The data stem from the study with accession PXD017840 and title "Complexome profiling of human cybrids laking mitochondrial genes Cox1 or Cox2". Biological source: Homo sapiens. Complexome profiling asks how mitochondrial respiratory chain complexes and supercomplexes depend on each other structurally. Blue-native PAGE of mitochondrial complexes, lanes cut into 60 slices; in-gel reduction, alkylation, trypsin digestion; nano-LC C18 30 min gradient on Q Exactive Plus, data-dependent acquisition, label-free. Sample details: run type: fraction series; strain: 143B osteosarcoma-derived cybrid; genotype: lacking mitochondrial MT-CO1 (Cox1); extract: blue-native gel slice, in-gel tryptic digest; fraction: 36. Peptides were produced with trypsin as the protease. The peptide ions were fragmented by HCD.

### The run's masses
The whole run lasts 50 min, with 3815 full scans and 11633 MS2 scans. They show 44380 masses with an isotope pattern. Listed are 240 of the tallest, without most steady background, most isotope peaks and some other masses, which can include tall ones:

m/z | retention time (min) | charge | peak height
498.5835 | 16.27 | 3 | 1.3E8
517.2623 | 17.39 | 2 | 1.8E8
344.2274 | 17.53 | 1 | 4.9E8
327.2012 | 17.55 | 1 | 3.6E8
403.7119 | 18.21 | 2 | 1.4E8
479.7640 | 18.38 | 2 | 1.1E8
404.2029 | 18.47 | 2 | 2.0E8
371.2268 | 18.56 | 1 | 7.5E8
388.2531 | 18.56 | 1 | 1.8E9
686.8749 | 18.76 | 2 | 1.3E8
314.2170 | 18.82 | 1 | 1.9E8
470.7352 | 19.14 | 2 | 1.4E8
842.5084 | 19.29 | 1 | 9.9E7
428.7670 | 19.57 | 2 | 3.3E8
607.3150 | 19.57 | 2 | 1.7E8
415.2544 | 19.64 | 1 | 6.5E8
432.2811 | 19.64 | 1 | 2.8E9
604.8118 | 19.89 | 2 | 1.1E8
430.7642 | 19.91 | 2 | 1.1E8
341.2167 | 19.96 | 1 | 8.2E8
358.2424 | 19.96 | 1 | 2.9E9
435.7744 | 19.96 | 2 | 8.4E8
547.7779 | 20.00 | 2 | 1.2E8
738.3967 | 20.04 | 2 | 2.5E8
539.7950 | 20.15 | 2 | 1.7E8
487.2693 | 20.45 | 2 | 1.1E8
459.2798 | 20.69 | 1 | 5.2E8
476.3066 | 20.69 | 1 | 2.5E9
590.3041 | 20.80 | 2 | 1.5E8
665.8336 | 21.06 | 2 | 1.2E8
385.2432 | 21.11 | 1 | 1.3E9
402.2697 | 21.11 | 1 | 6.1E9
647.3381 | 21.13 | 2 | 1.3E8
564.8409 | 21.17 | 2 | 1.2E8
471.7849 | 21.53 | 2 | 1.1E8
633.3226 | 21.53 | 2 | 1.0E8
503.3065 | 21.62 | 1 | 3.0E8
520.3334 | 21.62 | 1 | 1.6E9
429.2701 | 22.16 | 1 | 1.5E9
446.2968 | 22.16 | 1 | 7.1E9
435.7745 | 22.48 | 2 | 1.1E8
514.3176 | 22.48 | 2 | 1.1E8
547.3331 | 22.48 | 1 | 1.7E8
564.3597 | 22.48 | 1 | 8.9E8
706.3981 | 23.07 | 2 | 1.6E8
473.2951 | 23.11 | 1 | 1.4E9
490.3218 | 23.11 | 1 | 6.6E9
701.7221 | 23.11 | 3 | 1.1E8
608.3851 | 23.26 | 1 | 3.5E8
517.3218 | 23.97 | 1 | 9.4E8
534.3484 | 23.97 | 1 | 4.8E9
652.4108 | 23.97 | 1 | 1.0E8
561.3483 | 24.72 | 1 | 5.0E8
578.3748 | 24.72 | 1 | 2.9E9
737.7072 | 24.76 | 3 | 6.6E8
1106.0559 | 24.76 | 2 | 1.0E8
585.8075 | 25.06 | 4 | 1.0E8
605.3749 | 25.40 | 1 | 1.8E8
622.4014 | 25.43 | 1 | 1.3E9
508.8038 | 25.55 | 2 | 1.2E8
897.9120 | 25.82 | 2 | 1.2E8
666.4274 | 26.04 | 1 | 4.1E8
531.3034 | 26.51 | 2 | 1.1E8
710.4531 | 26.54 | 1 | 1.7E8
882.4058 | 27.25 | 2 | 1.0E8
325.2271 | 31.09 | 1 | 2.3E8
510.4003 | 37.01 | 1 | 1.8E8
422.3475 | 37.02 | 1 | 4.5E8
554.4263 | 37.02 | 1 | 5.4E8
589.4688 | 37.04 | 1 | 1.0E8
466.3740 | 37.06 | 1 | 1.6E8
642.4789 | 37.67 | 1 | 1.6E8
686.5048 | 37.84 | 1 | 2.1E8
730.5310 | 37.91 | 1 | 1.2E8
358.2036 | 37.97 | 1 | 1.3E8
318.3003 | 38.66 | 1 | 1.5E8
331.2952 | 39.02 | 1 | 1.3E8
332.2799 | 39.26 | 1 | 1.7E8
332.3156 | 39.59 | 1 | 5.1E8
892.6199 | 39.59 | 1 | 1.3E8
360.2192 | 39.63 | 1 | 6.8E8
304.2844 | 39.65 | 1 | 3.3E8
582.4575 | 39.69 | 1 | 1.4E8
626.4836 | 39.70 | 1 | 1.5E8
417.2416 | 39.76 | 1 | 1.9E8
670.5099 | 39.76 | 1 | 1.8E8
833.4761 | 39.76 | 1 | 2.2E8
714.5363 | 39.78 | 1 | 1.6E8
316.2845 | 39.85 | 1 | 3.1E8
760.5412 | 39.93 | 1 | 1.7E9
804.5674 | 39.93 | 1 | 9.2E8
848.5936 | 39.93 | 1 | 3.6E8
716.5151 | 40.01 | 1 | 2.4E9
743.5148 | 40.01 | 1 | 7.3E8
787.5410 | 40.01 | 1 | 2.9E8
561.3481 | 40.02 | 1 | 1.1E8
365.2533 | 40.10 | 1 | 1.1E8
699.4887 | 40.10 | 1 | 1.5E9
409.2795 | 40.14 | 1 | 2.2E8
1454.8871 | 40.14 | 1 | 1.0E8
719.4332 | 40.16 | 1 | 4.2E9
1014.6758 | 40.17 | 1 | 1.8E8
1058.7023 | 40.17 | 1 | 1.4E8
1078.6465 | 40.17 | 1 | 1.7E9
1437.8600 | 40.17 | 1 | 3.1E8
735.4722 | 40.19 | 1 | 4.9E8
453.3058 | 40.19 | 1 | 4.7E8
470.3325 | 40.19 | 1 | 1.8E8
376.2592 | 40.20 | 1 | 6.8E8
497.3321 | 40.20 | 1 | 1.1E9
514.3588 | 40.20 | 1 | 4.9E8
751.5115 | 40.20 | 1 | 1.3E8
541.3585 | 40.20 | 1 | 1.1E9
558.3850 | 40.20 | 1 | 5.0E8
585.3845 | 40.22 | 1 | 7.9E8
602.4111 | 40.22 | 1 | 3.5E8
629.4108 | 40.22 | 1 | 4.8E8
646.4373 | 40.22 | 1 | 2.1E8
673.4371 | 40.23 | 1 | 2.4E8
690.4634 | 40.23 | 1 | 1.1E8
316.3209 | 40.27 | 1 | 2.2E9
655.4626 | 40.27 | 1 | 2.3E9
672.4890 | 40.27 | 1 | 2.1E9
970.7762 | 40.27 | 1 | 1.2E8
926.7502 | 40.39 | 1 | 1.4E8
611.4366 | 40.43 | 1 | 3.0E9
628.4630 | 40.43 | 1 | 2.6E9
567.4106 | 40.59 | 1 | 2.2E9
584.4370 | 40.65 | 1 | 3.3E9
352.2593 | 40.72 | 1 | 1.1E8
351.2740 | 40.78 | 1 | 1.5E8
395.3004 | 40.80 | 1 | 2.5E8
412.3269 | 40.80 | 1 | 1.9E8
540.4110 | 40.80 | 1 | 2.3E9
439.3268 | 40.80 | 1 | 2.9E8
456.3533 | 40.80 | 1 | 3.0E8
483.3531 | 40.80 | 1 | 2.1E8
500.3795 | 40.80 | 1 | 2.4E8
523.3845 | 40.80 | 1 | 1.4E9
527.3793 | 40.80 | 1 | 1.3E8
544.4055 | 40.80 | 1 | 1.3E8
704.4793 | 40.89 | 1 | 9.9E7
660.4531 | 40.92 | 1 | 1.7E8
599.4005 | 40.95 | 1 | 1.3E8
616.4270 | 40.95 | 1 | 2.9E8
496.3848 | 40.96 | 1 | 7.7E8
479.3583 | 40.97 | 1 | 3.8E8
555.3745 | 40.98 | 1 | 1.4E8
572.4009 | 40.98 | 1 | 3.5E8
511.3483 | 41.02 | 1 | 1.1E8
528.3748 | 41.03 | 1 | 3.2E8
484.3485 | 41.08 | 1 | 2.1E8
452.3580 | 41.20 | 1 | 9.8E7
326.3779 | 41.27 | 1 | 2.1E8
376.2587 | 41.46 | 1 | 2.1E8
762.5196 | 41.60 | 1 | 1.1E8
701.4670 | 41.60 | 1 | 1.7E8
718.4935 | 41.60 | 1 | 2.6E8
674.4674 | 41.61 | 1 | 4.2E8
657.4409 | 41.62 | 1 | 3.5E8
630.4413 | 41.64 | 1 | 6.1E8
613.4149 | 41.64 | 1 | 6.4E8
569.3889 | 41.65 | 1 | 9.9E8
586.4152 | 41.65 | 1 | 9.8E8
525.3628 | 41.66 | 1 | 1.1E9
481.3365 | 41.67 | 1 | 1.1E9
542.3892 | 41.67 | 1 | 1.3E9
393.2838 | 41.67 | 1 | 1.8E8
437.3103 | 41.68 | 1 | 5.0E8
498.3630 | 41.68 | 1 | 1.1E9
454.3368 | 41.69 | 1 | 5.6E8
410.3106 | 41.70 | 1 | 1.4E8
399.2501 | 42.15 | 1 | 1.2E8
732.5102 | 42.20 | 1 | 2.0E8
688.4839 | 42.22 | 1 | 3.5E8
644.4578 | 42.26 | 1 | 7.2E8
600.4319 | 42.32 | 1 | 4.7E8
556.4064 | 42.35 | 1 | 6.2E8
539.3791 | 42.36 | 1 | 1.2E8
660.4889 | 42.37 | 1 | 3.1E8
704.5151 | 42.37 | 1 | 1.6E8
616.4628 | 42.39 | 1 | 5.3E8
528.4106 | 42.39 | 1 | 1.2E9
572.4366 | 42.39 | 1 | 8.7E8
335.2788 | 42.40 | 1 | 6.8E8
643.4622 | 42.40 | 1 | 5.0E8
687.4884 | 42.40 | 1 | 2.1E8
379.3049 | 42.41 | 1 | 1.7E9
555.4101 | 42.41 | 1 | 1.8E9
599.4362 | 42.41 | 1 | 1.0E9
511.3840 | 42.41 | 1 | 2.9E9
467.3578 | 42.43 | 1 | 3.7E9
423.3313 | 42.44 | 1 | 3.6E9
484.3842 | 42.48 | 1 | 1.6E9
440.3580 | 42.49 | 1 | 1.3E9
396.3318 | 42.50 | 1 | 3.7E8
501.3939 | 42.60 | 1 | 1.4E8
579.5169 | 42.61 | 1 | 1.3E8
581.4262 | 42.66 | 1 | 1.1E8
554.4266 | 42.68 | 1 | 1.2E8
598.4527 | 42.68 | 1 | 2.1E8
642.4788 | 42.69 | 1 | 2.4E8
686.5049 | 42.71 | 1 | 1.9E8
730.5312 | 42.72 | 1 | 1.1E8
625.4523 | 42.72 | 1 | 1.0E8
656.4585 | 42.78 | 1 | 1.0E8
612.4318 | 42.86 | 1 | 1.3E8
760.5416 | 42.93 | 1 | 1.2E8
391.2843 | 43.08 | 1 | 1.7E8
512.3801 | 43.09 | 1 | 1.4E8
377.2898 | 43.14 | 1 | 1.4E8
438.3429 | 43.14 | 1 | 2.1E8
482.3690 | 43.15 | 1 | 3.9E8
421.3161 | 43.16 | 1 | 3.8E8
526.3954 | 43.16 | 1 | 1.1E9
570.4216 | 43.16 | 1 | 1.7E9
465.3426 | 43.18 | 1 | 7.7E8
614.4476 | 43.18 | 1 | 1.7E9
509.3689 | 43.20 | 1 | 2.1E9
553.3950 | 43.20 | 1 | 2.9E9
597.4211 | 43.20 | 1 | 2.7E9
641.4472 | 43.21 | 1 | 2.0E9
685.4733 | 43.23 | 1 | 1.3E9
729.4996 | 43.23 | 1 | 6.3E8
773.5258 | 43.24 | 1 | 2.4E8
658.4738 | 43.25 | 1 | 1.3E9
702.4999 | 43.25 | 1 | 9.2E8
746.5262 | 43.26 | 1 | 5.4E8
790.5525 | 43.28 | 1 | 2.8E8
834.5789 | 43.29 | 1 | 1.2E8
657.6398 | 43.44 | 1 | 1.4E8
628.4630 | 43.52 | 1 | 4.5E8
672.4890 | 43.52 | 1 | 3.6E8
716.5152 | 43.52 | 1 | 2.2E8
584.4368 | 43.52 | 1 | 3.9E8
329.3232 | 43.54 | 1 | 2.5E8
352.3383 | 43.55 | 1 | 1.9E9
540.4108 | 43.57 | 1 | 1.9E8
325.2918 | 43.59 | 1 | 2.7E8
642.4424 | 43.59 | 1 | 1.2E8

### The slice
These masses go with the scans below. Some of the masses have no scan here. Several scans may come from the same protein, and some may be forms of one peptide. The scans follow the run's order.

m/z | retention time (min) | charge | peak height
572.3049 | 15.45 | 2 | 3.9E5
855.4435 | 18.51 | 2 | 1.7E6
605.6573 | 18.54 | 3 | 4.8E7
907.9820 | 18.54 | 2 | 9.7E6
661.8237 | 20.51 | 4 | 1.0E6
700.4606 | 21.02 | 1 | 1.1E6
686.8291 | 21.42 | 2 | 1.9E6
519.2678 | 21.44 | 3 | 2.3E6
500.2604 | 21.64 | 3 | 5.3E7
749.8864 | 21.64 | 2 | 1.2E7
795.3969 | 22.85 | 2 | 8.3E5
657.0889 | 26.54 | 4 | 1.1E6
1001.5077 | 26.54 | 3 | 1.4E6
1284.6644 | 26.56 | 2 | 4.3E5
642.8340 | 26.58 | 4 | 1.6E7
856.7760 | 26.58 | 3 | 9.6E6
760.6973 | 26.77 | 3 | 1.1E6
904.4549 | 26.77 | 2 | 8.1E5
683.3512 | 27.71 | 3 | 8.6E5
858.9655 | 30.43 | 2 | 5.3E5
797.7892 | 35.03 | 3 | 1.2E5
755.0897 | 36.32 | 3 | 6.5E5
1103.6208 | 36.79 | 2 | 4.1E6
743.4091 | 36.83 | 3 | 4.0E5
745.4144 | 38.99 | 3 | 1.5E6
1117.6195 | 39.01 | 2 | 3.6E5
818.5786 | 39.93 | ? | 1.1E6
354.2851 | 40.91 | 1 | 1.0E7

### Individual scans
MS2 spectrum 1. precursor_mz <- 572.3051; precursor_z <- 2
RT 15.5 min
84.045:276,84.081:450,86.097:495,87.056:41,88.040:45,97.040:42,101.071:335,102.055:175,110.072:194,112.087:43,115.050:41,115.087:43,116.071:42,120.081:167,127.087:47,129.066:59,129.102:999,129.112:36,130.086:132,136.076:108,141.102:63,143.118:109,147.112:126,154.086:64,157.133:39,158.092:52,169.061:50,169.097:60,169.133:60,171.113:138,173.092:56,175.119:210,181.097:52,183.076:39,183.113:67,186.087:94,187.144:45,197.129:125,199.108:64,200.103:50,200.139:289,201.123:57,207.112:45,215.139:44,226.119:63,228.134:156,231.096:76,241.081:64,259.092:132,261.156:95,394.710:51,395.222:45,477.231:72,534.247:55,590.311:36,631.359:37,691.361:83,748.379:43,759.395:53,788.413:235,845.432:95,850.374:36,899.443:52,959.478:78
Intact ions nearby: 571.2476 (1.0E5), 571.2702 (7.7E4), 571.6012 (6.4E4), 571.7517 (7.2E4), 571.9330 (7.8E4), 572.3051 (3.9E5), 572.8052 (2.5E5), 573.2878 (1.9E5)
Assignments: no assignments
Possible sequences: unidentified

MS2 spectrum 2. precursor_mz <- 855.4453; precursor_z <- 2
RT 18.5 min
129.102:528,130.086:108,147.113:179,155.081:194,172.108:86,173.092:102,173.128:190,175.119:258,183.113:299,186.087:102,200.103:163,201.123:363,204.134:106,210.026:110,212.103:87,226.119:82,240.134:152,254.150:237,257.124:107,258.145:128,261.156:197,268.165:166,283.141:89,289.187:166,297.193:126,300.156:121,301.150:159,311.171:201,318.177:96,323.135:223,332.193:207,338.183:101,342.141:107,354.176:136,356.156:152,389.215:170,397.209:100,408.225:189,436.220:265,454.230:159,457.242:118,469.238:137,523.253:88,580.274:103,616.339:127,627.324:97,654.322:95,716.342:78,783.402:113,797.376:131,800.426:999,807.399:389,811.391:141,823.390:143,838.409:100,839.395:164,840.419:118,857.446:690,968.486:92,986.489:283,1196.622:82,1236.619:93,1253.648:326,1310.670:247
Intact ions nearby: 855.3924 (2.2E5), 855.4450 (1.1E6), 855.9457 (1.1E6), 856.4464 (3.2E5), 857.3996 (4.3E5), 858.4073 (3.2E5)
Assignments: y1-H2O+ at 129.10, y1-NH3+ at 130.09, y1+ at 147.11, a2+ at 173.13, b2-H2O+ at 183.11, b2+ at 201.12, int. GPG at 212.10, b3-H2O+ at 254.15, int. AQG at 257.12, y2+ at 261.16, int. PGL at 268.17, int. QGP at 283.14, int. TAQ at 301.15, y3+ at 332.19, int. AQGP at 354.18, int. PSGN at 356.16, int. LE[Carbamidomethyl]P at 397.21, int. PGLE[Carbamidomethyl] at 454.23, b5+ at 457.24, int. PSGNI at 469.24, y6+ at 616.34, y12++ at 627.32, y8-NH3+ at 783.40, y8+ at 800.43, y9-H2O+ at 968.49, y9+ at 986.49, y12-NH3+ at 1236.62, y12+ at 1253.65, y13+ at 1310.67
Possible sequences: {"VTAQGPGLE[Carbamidomethyl]PSGNIANK": 0.65}

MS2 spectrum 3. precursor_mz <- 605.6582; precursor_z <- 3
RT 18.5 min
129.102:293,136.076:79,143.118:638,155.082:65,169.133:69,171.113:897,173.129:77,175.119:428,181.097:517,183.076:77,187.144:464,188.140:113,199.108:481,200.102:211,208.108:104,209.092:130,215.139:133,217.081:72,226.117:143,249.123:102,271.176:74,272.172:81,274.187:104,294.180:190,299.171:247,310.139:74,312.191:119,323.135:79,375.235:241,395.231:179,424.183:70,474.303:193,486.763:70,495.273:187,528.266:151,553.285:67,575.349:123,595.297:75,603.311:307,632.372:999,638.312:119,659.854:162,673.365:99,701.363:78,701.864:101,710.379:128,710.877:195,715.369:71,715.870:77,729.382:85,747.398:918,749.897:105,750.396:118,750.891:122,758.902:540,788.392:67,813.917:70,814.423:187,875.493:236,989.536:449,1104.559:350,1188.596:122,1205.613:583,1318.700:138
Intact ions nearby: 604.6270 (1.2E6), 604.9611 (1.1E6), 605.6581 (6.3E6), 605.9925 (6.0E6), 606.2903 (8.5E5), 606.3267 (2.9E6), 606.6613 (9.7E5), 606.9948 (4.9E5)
Assignments: a2+ at 143.12, b2+ at 171.11, y1+ at 175.12, int. PT-H2O at 181.10, int. TI-CO at 187.14, int. PT at 199.11, int. AQ at 200.10, int. TI at 215.14, int. TD at 217.08, int. QP at 226.12, a3+ at 271.18, y2+ at 274.19, int. PTI-H2O at 294.18, b3+ at 299.17, int. PTI at 312.19, y3+ at 375.24, y4+ at 474.30, y9-NH3++ at 486.76, y9++ at 495.27, int. PTITD at 528.27, y5+ at 575.35, y11++ at 603.31, y6+ at 632.37, y12++ at 659.85, y13-NH3++ at 701.86, y13++ at 710.38, y13++ isotope at 710.88, y7-H2O+ at 729.38, y7+ at 747.40, y14-H2O++ at 749.90, y14-NH3++ at 750.40, y14-NH3++ isotope at 750.89, y14++ at 758.90, y15-NH3++ at 814.42, y8+ at 875.49, y9+ at 989.54, y10+ at 1104.56, y11+ at 1205.61, y12+ at 1318.70
Possible sequences: {"VAQPTITDNKDGTVTVR": 0.99}

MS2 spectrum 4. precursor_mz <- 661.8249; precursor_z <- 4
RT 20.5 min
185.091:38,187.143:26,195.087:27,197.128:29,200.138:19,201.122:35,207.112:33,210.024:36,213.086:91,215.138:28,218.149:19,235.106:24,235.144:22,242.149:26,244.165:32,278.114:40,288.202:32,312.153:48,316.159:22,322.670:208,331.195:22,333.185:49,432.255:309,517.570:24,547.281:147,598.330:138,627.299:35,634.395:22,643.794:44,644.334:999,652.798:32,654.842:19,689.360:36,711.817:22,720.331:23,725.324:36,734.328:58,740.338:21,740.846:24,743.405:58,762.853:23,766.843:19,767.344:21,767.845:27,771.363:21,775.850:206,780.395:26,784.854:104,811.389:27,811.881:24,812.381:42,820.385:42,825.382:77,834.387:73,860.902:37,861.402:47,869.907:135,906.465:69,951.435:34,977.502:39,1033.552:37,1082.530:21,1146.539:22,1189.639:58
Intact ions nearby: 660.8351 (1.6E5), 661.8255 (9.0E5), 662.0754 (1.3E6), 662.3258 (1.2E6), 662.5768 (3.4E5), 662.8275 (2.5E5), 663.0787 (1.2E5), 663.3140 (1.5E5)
Assignments: int. PD-CO at 185.09, int. VP at 197.13, int. TV at 201.12, int. AY-CO at 207.11, int. PD at 213.09, int. AY at 235.11, int. IQ at 242.15, int. VPD at 312.15, y3-NH3+ at 316.16, y6++ at 322.67, y3+ at 333.19, y4+ at 432.26, y5+ at 547.28, y6-NH3+ at 627.30, b11-H2O++ at 643.79, y6+ at 644.33, b11++ at 652.80, b12-H2O++ at 725.32, b12++ at 734.33, y7+ at 743.41, b20+++ at 771.36, b13-H2O++ at 775.85, b6+ at 780.40, b13++ at 784.85, b14-H2O++ at 825.38, b14++ at 834.39, b15-H2O++ at 860.90, b15-NH3++ at 861.40, b15++ at 869.91, y8+ at 906.47, b16++ at 951.44, y9+ at 977.50
Possible sequences: {"KTH[Carbamidomethyl]IQDNHDGTYTVAYVPDVTGR": 0.20, "KTHIQD[Carbamidomethyl]NHDGTYTVAYVPDVTGR": 0.15, "[Carbamidomethyl]-KTHIQDNHDGTYTVAYVPDVTGR": 0.10, "KTHIQDNH[Carbamidomethyl]DGTYTVAYVPDVTGR": 0.10}

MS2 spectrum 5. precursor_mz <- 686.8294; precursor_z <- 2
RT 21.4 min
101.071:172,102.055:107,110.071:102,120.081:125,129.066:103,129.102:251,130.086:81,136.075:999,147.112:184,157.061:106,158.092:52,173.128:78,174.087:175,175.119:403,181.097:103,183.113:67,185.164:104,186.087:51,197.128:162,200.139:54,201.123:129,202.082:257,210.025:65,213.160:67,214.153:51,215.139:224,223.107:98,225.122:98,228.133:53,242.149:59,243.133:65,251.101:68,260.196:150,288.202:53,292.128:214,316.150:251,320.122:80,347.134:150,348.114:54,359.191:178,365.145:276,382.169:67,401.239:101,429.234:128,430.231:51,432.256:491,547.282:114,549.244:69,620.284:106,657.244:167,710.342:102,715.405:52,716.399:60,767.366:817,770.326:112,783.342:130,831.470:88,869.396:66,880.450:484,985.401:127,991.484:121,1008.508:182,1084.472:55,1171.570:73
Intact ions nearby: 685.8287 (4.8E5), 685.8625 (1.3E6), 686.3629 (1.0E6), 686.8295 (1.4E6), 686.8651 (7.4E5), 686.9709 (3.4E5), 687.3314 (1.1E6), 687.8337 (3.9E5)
Assignments: Imm-Q at 101.07, Imm-Y at 136.08, y1-NH3+ at 158.09, int. SL-CO at 173.13, a2+ at 174.09, y1+ at 175.12, int. SL-H2O at 183.11, int. SL at 201.12, b2+ at 202.08, int. QI-CO at 214.15, int. SY-CO at 223.11, int. QI at 242.15, int. SY at 251.10, y2+ at 288.20, int. YQ at 292.13, b3-H2O+ at 347.13, b3-NH3+ at 348.11, b3+ at 365.15, y4+ at 432.26, y5+ at 547.28, y6+ at 710.34, y7+ at 767.37, y8+ at 880.45, y9-NH3+ at 991.48, y9+ at 1008.51, y10+ at 1171.57
Possible sequences: {"NSYQIGYDGSLR": 0.99}

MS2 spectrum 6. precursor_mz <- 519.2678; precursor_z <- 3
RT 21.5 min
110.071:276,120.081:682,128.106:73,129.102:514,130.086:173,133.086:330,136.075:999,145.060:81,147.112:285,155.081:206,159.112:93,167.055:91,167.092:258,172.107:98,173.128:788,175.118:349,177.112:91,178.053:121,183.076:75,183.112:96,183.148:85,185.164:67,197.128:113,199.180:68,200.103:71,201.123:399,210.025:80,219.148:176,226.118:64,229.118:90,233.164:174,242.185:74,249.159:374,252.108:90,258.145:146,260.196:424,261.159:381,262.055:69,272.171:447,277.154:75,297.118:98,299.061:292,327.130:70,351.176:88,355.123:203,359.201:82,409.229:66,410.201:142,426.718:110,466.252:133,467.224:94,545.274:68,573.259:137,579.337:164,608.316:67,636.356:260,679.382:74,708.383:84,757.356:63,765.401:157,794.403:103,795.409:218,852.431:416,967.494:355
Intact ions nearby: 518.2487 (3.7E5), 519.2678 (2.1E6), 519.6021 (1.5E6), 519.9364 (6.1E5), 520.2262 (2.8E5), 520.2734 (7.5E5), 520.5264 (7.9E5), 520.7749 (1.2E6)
Assignments: Imm-H at 110.07, Imm-Y at 136.08, a2+ at 172.11, y1+ at 175.12, b2-NH3+ at 183.08, b2+ at 200.10, y2+ at 272.17, b3-H2O+ at 297.12, b4-H2O+ at 410.20, y7++ at 426.72, y3+ at 466.25, b5-H2O+ at 573.26, y4+ at 579.34, y5+ at 636.36, y6+ at 765.40, y7+ at 852.43
Possible sequences: {"QADLYISEGLH[Carbamidomethyl]PR": 0.75}

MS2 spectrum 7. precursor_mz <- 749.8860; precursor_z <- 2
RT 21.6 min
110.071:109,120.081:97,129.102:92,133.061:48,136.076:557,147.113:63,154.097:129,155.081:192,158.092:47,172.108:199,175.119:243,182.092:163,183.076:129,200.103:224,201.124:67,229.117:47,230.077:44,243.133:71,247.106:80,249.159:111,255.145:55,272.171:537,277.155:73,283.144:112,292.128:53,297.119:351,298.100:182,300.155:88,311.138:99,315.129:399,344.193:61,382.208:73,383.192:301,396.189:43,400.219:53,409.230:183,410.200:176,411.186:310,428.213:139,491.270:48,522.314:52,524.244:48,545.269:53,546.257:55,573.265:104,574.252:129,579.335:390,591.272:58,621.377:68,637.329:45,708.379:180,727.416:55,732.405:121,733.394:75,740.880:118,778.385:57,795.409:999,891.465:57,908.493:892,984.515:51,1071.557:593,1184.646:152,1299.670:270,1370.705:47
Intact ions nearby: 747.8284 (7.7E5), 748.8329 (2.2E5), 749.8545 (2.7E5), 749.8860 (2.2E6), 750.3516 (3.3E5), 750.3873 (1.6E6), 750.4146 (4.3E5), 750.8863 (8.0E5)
Assignments: Imm-H at 110.07, Imm-Y at 136.08, y1-NH3+ at 158.09, a2+ at 172.11, y1+ at 175.12, b2-H2O+ at 182.09, b2-NH3+ at 183.08, b2+ at 200.10, int. IS at 201.12, int. DL at 229.12, int. LY-CO at 249.16, y2-NH3+ at 255.15, y2+ at 272.17, int. LY at 277.16, b3-H2O+ at 297.12, b3-NH3+ at 298.10, int. ADL at 300.16, b3+ at 315.13, a4+ at 400.22, y3+ at 409.23, b4-H2O+ at 410.20, b4-NH3+ at 411.19, b4+ at 428.21, y4+ at 522.31, b5-H2O+ at 573.27, b5-NH3+ at 574.25, y5+ at 579.34, b5+ at 591.27, y6+ at 708.38, parent-H2O++ at 740.88, y7-NH3+ at 778.39, y7+ at 795.41, y8-NH3+ at 891.47, y8+ at 908.49, y9+ at 1071.56, y10+ at 1184.65, y11+ at 1299.67, y12+ at 1370.71
Possible sequences: {"QADLYISEGLHPR": 0.99}

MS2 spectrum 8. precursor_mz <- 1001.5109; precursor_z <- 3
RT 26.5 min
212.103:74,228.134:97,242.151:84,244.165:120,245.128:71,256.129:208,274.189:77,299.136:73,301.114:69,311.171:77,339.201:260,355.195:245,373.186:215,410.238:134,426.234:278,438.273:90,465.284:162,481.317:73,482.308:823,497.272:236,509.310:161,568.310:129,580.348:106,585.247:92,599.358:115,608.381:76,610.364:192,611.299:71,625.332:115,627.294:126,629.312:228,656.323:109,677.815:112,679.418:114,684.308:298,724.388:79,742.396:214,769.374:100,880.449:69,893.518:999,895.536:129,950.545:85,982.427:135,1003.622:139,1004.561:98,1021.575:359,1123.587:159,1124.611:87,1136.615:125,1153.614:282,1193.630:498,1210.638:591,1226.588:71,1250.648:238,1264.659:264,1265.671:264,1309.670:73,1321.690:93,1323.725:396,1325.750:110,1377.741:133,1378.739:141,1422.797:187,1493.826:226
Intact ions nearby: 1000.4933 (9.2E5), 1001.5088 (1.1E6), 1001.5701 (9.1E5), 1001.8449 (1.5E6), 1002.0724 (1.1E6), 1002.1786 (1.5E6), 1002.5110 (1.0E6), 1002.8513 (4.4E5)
Assignments: int. LAG at 242.15, int. PNS at 299.14, int. GDQ at 301.11, int. VPN at 311.17, int. PFQ at 373.19, y4-NH3+ at 465.28, y4+ at 482.31, b5+ at 585.25, y5+ at 610.36, b12++ at 677.82, b6+ at 684.31, y8+ at 893.52, b9+ at 982.43, y9-NH3+ at 1004.56, y9+ at 1021.58, y10+ at 1136.62, y11+ at 1193.63, y12+ at 1264.66, y12+ isotope at 1265.67, y13+ at 1377.74, y13+ isotope at 1378.74
Possible sequences: {"[Carbamidomethyl]-FGGEHVPNSPFQVTALAGDQPSVQPPLR": 0.15, "FGGEH[Carbamidomethyl]VPNSPFQVTALAGDQPSVQPPLR": 0.15, "FGGE[Carbamidomethyl]HVPNSPFQVTALAGDQPSVQPPLR": 0.05}

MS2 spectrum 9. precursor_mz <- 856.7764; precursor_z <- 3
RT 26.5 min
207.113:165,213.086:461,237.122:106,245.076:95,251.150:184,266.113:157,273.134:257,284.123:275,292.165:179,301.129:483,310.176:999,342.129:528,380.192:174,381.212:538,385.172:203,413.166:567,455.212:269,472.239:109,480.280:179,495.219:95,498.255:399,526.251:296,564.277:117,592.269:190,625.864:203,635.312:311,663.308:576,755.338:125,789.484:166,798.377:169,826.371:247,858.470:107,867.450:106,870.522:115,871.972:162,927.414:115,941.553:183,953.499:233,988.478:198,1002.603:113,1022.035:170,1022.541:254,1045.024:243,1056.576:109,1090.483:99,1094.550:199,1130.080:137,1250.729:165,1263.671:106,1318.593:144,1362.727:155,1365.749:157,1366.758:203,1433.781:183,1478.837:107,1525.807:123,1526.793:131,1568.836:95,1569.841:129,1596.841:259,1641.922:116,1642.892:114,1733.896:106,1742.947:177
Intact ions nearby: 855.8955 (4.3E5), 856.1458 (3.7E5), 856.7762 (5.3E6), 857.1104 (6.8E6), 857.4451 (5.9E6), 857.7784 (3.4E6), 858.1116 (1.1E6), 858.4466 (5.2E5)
Assignments: int. PD at 213.09, int. DE at 245.08, int. LH at 251.15, b3-H2O+ at 266.11, int. HY-CO at 273.13, b3+ at 284.12, y2-H2O+ at 292.17, int. HY at 301.13, y2+ at 310.18, int. PDE at 342.13, int. ELH at 380.19, y3+ at 381.21, a4+ at 385.17, b4+ at 413.17, b8-H2O++ at 455.21, y4+ at 480.28, int. DELH at 495.22, a5+ at 498.26, b5+ at 526.25, int. PDELH at 592.27, y11++ at 625.86, a6+ at 635.31, b6+ at 663.31, int. PDELHY at 755.34, y7+ at 789.48, a7+ at 798.38, b7+ at 826.37, y15++ at 871.97, b8+ at 927.41, y16++ at 953.50, b17++ at 988.48, y9+ at 1002.60, y17++ at 1022.04, y17++ isotope at 1022.54, b18++ at 1045.02, b9+ at 1090.48, b19++ at 1094.55, b20++ at 1130.08, y11+ at 1250.73, b11+ at 1318.59, y12+ at 1365.75, y12+ isotope at 1366.76, y13+ at 1478.84, y15+ at 1742.95
Possible sequences: {"APDELHYTYLDTFGRPVIVAYK": 0.99}

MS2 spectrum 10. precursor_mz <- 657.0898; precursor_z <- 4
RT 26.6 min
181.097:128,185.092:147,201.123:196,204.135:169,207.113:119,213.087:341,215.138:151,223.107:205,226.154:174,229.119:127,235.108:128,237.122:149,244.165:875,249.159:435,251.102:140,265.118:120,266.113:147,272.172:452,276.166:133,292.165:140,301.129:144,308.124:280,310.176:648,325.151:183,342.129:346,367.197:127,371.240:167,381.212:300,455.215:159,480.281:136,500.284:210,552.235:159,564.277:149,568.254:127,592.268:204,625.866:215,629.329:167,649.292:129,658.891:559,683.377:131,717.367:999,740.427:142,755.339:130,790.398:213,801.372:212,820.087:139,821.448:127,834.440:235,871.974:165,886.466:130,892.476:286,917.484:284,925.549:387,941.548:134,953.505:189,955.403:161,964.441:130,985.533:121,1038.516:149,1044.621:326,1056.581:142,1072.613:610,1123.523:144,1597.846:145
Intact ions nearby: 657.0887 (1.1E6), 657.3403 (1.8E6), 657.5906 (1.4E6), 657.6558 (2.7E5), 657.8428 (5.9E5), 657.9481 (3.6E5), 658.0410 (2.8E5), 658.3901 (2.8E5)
Assignments: b3-H2O+ at 266.11, y2-H2O+ at 292.17, y2+ at 310.18, y3+ at 381.21, y4+ at 480.28, y11++ at 625.87, y12++ at 683.38, y14++ at 821.45, y15++ at 871.97, y16++ at 953.51
Possible sequences: {"APDELH[Carbamidomethyl]YTYLDTFGRPVIVAYK": 0.15, "[Carbamidomethyl]-APDELHYTYLDTFGRPVIVAYK": 0.10, "APDE[Carbamidomethyl]LHYTYLDTFGRPVIVAYK": 0.05}

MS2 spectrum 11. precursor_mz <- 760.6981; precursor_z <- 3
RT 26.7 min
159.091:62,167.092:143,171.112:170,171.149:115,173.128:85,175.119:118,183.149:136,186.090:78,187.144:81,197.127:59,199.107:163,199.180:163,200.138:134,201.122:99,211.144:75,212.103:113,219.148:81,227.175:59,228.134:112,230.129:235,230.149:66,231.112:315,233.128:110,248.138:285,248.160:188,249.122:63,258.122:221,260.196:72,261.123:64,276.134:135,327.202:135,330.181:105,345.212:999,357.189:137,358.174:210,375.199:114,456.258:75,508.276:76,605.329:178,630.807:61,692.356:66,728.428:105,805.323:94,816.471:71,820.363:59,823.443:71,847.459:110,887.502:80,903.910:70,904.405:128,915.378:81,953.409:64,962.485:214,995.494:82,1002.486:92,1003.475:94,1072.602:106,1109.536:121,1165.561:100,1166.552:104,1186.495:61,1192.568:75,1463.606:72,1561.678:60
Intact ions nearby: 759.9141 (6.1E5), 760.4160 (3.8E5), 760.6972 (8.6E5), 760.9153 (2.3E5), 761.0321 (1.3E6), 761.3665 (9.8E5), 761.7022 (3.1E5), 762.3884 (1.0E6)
Assignments: int. PT-CO at 171.11, int. PT at 199.11, y2-H2O+ at 230.15, int. PY-CO at 233.13, a2+ at 248.14, y2+ at 248.16, b2-H2O+ at 258.12, int. PY at 261.12, b2+ at 276.13, y3-H2O+ at 327.20, y3+ at 345.21, b3-H2O+ at 357.19, b3-NH3+ at 358.17, b3+ at 375.20, b4-H2O+ at 456.26, y4+ at 508.28, y5+ at 605.33, y6+ at 692.36, y14++ at 903.91, y14++ isotope at 904.41, y8+ at 1002.49, y9+ at 1165.56
Possible sequences: {"QFVVFEGNH[Carbamidomethyl]YFYSPYPTK": 0.60, "QFVVFE[Carbamidomethyl]GNHYFYSPYPTK": 0.15}

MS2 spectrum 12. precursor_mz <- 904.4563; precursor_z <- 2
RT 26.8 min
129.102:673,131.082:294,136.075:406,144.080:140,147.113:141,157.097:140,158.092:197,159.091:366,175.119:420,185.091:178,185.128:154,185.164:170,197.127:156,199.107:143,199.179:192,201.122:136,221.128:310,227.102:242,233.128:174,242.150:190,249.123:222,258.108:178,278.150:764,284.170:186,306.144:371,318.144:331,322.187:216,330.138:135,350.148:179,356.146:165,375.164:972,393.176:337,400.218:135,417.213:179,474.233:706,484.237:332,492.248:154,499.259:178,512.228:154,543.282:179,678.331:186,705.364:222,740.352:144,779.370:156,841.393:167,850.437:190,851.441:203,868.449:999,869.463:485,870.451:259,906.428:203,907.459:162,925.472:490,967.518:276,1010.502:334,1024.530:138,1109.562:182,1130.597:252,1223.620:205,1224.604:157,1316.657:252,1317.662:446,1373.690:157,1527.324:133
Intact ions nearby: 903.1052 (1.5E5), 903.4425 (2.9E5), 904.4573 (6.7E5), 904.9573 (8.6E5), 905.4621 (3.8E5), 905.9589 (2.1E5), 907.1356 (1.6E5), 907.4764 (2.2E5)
Assignments: y1-H2O+ at 129.10, a1+ at 131.08, Imm-Y at 136.08, y1+ at 147.11, Imm-W at 159.09, int. VP at 197.13, int. PE-CO at 199.11, int. VT at 201.12, int. PE at 227.10, a2+ at 278.15, y2+ at 284.17, b2+ at 306.14, int. WY at 350.15, b3-H2O+ at 375.16, b3+ at 393.18, b4-H2O+ at 474.23, int. PEVTG at 484.24, b4+ at 492.25, y5+ at 543.28, b5+ at 678.33, b6+ at 841.39, y8-H2O+ at 850.44, y8-NH3+ at 851.44, y8+ at 868.45, y9+ at 967.52, y10+ at 1130.60, y11+ at 1316.66
Possible sequences: {"[Carbamidomethyl]-TFSVWYVPEVTGTHK": 0.70}

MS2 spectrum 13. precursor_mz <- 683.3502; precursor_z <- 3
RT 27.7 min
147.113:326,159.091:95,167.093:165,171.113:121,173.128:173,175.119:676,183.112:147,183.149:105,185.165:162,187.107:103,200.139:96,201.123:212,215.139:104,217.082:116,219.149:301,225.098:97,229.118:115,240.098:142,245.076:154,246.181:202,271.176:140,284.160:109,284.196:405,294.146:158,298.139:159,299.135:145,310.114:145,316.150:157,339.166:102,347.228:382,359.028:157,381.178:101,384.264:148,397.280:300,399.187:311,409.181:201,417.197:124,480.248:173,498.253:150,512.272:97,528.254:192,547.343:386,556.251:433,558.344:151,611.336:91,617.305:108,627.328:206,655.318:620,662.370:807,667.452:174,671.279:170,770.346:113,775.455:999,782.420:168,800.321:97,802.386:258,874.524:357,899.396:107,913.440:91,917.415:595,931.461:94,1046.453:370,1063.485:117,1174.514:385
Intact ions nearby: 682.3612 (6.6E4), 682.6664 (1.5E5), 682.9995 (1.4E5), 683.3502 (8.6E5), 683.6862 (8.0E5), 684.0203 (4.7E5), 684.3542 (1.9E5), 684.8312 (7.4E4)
Assignments: y1+ at 147.11, int. SL-CO at 173.13, int. SL-H2O at 183.11, int. SL at 201.12, int. LT at 215.14, int. DE-CO at 217.08, a2+ at 219.15, int. ID at 229.12, int. DE at 245.08, y2+ at 246.18, int. IDS-H2O at 298.14, int. DH[Carbamidomethyl] at 310.11, int. IDS at 316.15, y3+ at 347.23, int. VDH[Carbamidomethyl] at 409.18, int. DSLT at 417.20, a4+ at 528.25, y5+ at 547.34, b4+ at 556.25, b5+ at 655.32, y6+ at 662.37, y7+ at 775.46, b6+ at 802.39, y8+ at 874.52, b7-H2O+ at 899.40, b7+ at 917.42, b8+ at 1046.45, b9+ at 1174.51
Possible sequences: {"FVDH[Carbamidomethyl]VFDEQVIDSLTVK": 0.30, "[Carbamidomethyl]-FVDHVFDEQVIDSLTVK": 0.20, "FVD[Carbamidomethyl]HVFDEQVIDSLTVK": 0.20}

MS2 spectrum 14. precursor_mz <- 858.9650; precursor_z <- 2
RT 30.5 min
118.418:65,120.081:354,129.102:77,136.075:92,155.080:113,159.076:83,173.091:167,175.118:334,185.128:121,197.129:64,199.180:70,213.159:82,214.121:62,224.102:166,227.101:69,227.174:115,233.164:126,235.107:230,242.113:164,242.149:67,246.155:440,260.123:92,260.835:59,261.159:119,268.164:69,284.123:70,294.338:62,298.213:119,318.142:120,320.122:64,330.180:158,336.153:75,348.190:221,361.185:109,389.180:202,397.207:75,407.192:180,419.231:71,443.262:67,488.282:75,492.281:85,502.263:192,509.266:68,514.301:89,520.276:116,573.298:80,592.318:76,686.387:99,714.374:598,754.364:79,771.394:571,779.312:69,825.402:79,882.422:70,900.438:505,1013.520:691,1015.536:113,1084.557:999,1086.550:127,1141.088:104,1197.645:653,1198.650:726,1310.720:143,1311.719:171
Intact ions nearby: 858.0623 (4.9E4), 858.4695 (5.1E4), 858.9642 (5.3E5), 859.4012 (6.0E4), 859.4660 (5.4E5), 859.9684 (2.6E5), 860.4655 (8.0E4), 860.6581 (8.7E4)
Assignments: Imm-F at 120.08, b2-H2O+ at 155.08, b2+ at 173.09, y1+ at 175.12, int. LA at 185.13, int. LL-CO at 199.18, int. EP at 227.10, int. LL at 227.17, int. FL-CO at 233.16, int. SF at 235.11, b3-H2O+ at 242.11, y2+ at 246.16, b3+ at 260.12, int. FL at 261.16, int. PE[Carbamidomethyl] at 284.12, int. LLA at 298.21, int. TSF-H2O at 318.14, int. SFL-H2O at 330.18, int. TSF at 336.15, int. SFL at 348.19, b4-H2O+ at 389.18, int. PE[Carbamidomethyl]L at 397.21, b4+ at 407.19, y4+ at 488.28, a5+ at 492.28, b5-H2O+ at 502.26, b5+ at 520.28, b7-H2O+ at 686.39, y6-NH3+ at 754.36, y6+ at 771.39, y7-H2O+ at 882.42, y7+ at 900.44, y8+ at 1013.52, y9+ at 1084.56, y10+ at 1197.65, y10+ isotope at 1198.65, y11+ at 1310.72, y11+ isotope at 1311.72
Possible sequences: {"ATSFLLALEPE[Carbamidomethyl]LEAR": 0.55, "ATSFLLALE[Carbamidomethyl]PELEAR": 0.15}

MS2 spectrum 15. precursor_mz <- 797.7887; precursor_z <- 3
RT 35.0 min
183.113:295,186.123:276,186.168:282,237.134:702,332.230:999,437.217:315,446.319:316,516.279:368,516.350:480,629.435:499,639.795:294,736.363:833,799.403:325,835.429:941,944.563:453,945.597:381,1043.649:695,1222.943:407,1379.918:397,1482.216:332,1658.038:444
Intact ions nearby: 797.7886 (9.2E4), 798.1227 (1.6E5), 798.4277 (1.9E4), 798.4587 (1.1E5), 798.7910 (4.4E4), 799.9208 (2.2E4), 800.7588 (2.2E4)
Assignments: b2+ at 237.13, y2+ at 332.23, b4+ at 437.22, b10-H2O++ at 516.28, y4+ at 516.35, y5+ at 629.44, b7+ at 736.36, b8+ at 835.43, y9+ at 1043.65
Possible sequences: {"VHAELADVLTEAVVDSILAIK[Carbamidomethyl]K": 0.30, "VHAELADVLTEAVVDSILAIKK[Carbamidomethyl]": 0.10}

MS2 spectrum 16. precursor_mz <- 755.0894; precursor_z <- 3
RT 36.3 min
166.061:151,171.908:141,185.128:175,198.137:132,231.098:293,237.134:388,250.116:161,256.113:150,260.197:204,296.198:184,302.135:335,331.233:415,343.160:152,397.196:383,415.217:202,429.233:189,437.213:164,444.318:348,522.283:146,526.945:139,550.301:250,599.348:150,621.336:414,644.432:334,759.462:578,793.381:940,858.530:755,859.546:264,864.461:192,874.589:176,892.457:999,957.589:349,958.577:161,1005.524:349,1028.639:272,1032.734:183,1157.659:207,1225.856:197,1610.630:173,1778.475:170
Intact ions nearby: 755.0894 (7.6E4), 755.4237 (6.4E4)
Assignments: int. LA at 185.13, int. TE at 231.10, b2+ at 237.13, y2+ at 260.20, int. TEA at 302.14, y3+ at 331.23, int. AD[Carbamidomethyl]V at 343.16, b7++ at 397.20, int. LTEA at 415.22, int. DSIL at 429.23, b4+ at 437.21, y4+ at 444.32, b5+ at 550.30, b6+ at 621.34, y6+ at 644.43, y7+ at 759.46, b7+ at 793.38, y8+ at 858.53, a8+ at 864.46, b8+ at 892.46, y9+ at 957.59, b9+ at 1005.52, y10+ at 1028.64, y11+ at 1157.66
Possible sequences: {"VHAELAD[Carbamidomethyl]VLTEAVVDSILAIK": 0.90}

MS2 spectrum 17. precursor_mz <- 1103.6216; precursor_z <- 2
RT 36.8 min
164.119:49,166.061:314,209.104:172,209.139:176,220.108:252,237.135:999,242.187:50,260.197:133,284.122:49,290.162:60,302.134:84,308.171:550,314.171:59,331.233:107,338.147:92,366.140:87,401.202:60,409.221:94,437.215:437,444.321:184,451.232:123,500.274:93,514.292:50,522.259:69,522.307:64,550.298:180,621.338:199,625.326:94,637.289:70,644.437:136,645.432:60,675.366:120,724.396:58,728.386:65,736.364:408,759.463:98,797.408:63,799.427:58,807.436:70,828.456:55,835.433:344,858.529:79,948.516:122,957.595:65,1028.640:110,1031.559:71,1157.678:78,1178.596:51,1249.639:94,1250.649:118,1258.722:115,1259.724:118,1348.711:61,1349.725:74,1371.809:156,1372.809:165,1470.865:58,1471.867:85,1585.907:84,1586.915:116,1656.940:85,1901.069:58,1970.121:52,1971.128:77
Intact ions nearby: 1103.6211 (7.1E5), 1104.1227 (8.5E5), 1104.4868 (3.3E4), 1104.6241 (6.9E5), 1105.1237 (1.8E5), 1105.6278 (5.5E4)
Against scan 16, the neutral mass is about 57.02 Da lighter. The peaks in common include that scan's y3+, y4+, y6+, y7+, y8+, y9+, y10+ and y11+. Shifted by that mass: that scan's b7+ to 736.36, b8+ to 835.43, b9+ to 948.52.
Assignments: int. HA at 209.10, a2+ at 209.14, b2+ at 237.14, y2-H2O+ at 242.19, y2+ at 260.20, int. TEA-H2O at 284.12, b3-H2O+ at 290.16, int. TEA at 302.13, b3+ at 308.17, int. AEL at 314.17, y3+ at 331.23, int. HAE at 338.15, int. TEAV at 401.20, a4+ at 409.22, b4+ at 437.22, y4+ at 444.32, int. HAEL at 451.23, a5+ at 522.31, b5+ at 550.30, b6+ at 621.34, b12++ at 625.33, y6+ at 644.44, b14++ at 724.40, b7+ at 736.36, y7+ at 759.46, a8+ at 807.44, b8+ at 835.43, y8+ at 858.53, b9+ at 948.52, y9+ at 957.60, y10+ at 1028.64, b10-H2O+ at 1031.56, y11+ at 1157.68, b11+ at 1178.60, b12+ at 1249.64, b12+ isotope at 1250.65, y12+ at 1258.72, y12+ isotope at 1259.72, b13+ at 1348.71, b13+ isotope at 1349.73, y13+ at 1371.81, y13+ isotope at 1372.81, y14+ at 1470.87, y14+ isotope at 1471.87, y15+ at 1585.91, y15+ isotope at 1586.92, y16+ at 1656.94, y19+ at 1970.12, y19+ isotope at 1971.13
Possible sequences: {"VHAELADVLTEAVVDSILAIK": 0.99}

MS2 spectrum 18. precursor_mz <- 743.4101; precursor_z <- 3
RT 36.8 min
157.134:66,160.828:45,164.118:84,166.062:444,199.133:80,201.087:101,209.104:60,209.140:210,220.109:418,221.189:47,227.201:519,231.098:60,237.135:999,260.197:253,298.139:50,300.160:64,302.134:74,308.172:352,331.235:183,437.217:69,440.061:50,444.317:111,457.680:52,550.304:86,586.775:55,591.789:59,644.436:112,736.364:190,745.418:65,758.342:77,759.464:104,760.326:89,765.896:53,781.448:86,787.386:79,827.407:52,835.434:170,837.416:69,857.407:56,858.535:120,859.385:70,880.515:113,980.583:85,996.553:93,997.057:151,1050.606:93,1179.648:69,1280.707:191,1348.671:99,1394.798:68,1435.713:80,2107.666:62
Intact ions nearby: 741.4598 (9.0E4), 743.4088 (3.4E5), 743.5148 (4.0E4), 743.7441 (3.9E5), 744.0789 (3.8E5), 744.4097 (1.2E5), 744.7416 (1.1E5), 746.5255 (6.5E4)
Against scan 17, the neutral mass is about 21.98 Da heavier. Shared peaks include that scan's b4+, b5+, b7+, b8+, y2+, y3+, y4+ and y6+. Shifted by that mass: that scan's y7+ to 781.45, y8+ to 880.52, y10+ to 1050.61, y11+ to 1179.65, y12+ to 1280.71.
Assignments: int. AE at 201.09, int. HA at 209.10, a2+ at 209.14, int. TE at 231.10, b2+ at 237.14, y2+ at 260.20, int. TEA at 302.13, b3+ at 308.17, y3+ at 331.24, b4+ at 437.22, y4+ at 444.32, b5+ at 550.30, y6+ at 644.44, b7+ at 736.36, y7+ at 781.45, b16-H2O++ at 827.41, b8+ at 835.43, y8+ at 880.52, y19++ at 996.55, y19++ isotope at 997.06, y10+ at 1050.61, y11+ at 1179.65, y12+ at 1280.71
Possible sequences: {"VHAELADVLTEAVVDSILAIK with a sodium ion in place of a proton (+21.982 Da); the site is not settled": 0.90}

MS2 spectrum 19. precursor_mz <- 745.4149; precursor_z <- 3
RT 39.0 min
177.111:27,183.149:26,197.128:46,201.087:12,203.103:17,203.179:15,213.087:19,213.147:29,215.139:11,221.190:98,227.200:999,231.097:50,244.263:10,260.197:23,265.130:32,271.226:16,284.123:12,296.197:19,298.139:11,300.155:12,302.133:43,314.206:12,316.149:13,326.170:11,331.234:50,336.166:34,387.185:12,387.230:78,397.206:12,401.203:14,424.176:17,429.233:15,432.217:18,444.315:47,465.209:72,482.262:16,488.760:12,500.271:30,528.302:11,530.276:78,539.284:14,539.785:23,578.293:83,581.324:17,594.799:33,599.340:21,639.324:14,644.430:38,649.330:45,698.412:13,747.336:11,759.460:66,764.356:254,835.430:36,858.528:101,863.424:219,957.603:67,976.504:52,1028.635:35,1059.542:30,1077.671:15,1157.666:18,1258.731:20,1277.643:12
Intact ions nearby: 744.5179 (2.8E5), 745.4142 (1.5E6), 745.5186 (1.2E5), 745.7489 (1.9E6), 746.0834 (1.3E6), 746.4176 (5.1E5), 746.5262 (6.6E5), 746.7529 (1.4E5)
Against scan 17, the neutral mass is about 27.99 Da heavier. The peaks in common include scan 17's y4+, y6+, y7+, y8+, y9+, y10+, y11+ and y12+. Moved by the same mass: that scan's b2+ to 265.13, b3+ to 336.17, b4+ to 465.21, b5+ to 578.29, b6+ to 649.33.
Assignments: int. LT-H2O at 197.13, int. AE at 201.09, int. TE-CO at 203.10, int. TE-H2O at 213.09, int. LT at 215.14, int. TE at 231.10, y2+ at 260.20, b2+ at 265.13, int. TEA-H2O at 284.12, int. DSI-H2O at 298.14, int. LAD at 300.16, int. TEA at 302.13, y3-NH3+ at 314.21, int. DSI at 316.15, y3+ at 331.23, b3+ at 336.17, int. TEAV at 401.20, int. DVLT at 429.23, b8++ at 432.22, y4+ at 444.32, b4+ at 465.21, b9++ at 488.76, b10-H2O++ at 530.28, b10++ at 539.28, b5+ at 578.29, b11-H2O++ at 594.80, b12++ at 639.32, y6+ at 644.43, b6+ at 649.33, y7+ at 759.46, b7+ at 764.36, a8+ at 835.43, y8+ at 858.53, b8+ at 863.42, y9+ at 957.60, b9+ at 976.50, y10+ at 1028.64, b10-H2O+ at 1059.54, y11+ at 1157.67, y12+ at 1258.73, b12+ at 1277.64
Possible sequences: {"[Formyl]-VHAELADVLTEAVVDSILAIK": 0.85}

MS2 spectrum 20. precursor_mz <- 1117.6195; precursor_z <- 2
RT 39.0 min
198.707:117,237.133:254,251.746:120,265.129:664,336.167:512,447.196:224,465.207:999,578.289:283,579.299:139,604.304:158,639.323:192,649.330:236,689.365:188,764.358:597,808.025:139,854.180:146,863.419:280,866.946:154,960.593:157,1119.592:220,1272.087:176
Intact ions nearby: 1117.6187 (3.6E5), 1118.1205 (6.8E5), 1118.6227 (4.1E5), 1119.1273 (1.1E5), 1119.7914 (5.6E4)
Assignments: a2+ at 237.13, b2+ at 265.13, b3+ at 336.17, b4-H2O+ at 447.20, b4+ at 465.21, b5+ at 578.29, b12++ at 639.32, b6+ at 649.33, b7+ at 764.36, b8+ at 863.42
Possible sequences: {"[Formyl]-VHAELADVLTEAVVDSILAIK": 0.40}

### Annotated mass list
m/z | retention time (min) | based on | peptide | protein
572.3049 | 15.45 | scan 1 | not assigned | -
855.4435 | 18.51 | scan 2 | VTAQGPGLE[Carbamidomethyl]PSGNIANK (uncertain) | FLNA, if the peptide is right
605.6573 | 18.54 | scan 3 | VAQPTITDNKDGTVTVR | FLNA
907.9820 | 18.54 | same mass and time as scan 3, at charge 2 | VAQPTITDNKDGTVTVR | FLNA
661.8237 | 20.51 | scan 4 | KTH[Carbamidomethyl]IQDNHDGTYTVAYVPDVTGR (only a guess) | FLNA, if the peptide is right
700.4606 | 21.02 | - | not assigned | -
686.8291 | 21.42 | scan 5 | NSYQIGYDGSLR | TENM3
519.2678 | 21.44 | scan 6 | QADLYISEGLH[Carbamidomethyl]PR (uncertain) | CCT6A (or a close relative), if the peptide is right
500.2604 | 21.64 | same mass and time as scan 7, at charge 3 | QADLYISEGLHPR | CCT6A (or a close relative)
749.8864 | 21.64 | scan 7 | QADLYISEGLHPR | CCT6A (or a close relative)
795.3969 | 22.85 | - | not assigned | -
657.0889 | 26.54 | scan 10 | APDELH[Carbamidomethyl]YTYLDTFGRPVIVAYK (only a guess) | RPN1, if the peptide is right
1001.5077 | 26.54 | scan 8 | [Carbamidomethyl]-FGGEHVPNSPFQVTALAGDQPSVQPPLR (only a guess) | FLNA, if the peptide is right
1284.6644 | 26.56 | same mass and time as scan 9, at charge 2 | APDELHYTYLDTFGRPVIVAYK | RPN1
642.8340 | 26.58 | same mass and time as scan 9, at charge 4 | APDELHYTYLDTFGRPVIVAYK | RPN1
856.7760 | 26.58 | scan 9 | APDELHYTYLDTFGRPVIVAYK | RPN1
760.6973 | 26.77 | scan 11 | QFVVFEGNH[Carbamidomethyl]YFYSPYPTK (uncertain) | RPN1, if the peptide is right
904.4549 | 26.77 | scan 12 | [Carbamidomethyl]-TFSVWYVPEVTGTHK (uncertain) | FLNA, if the peptide is right
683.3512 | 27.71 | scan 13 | FVDH[Carbamidomethyl]VFDEQVIDSLTVK (only a guess) | RPN1, if the peptide is right
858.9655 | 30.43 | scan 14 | ATSFLLALEPE[Carbamidomethyl]LEAR (uncertain) | RPN1, if the peptide is right
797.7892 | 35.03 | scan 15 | VHAELADVLTEAVVDSILAIK[Carbamidomethyl]K (only a guess) | CCT6A, if the peptide is right
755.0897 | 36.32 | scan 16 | VHAELAD[Carbamidomethyl]VLTEAVVDSILAIK | CCT6A
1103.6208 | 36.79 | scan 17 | VHAELADVLTEAVVDSILAIK | CCT6A
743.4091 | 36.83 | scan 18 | VHAELADVLTEAVVDSILAIK plus a sodium ion in place of a proton (+21.982 Da), site not determined | CCT6A
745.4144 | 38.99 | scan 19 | [Formyl]-VHAELADVLTEAVVDSILAIK | CCT6A
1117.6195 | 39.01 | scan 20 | [Formyl]-VHAELADVLTEAVVDSILAIK (only a guess) | CCT6A, if the peptide is right
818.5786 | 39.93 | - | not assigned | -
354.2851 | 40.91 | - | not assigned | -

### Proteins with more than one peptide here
- Scans 7, 16, 17, 18 and 19: 2 peptides of T-complex protein 1 subunit zeta (CCT6A, P40227). These scans cover residues 105-117 and 160-180 of its 531 residues. 1 of the peptides could also come from a close relative. Scans 6, 15 and 20 may belong here too.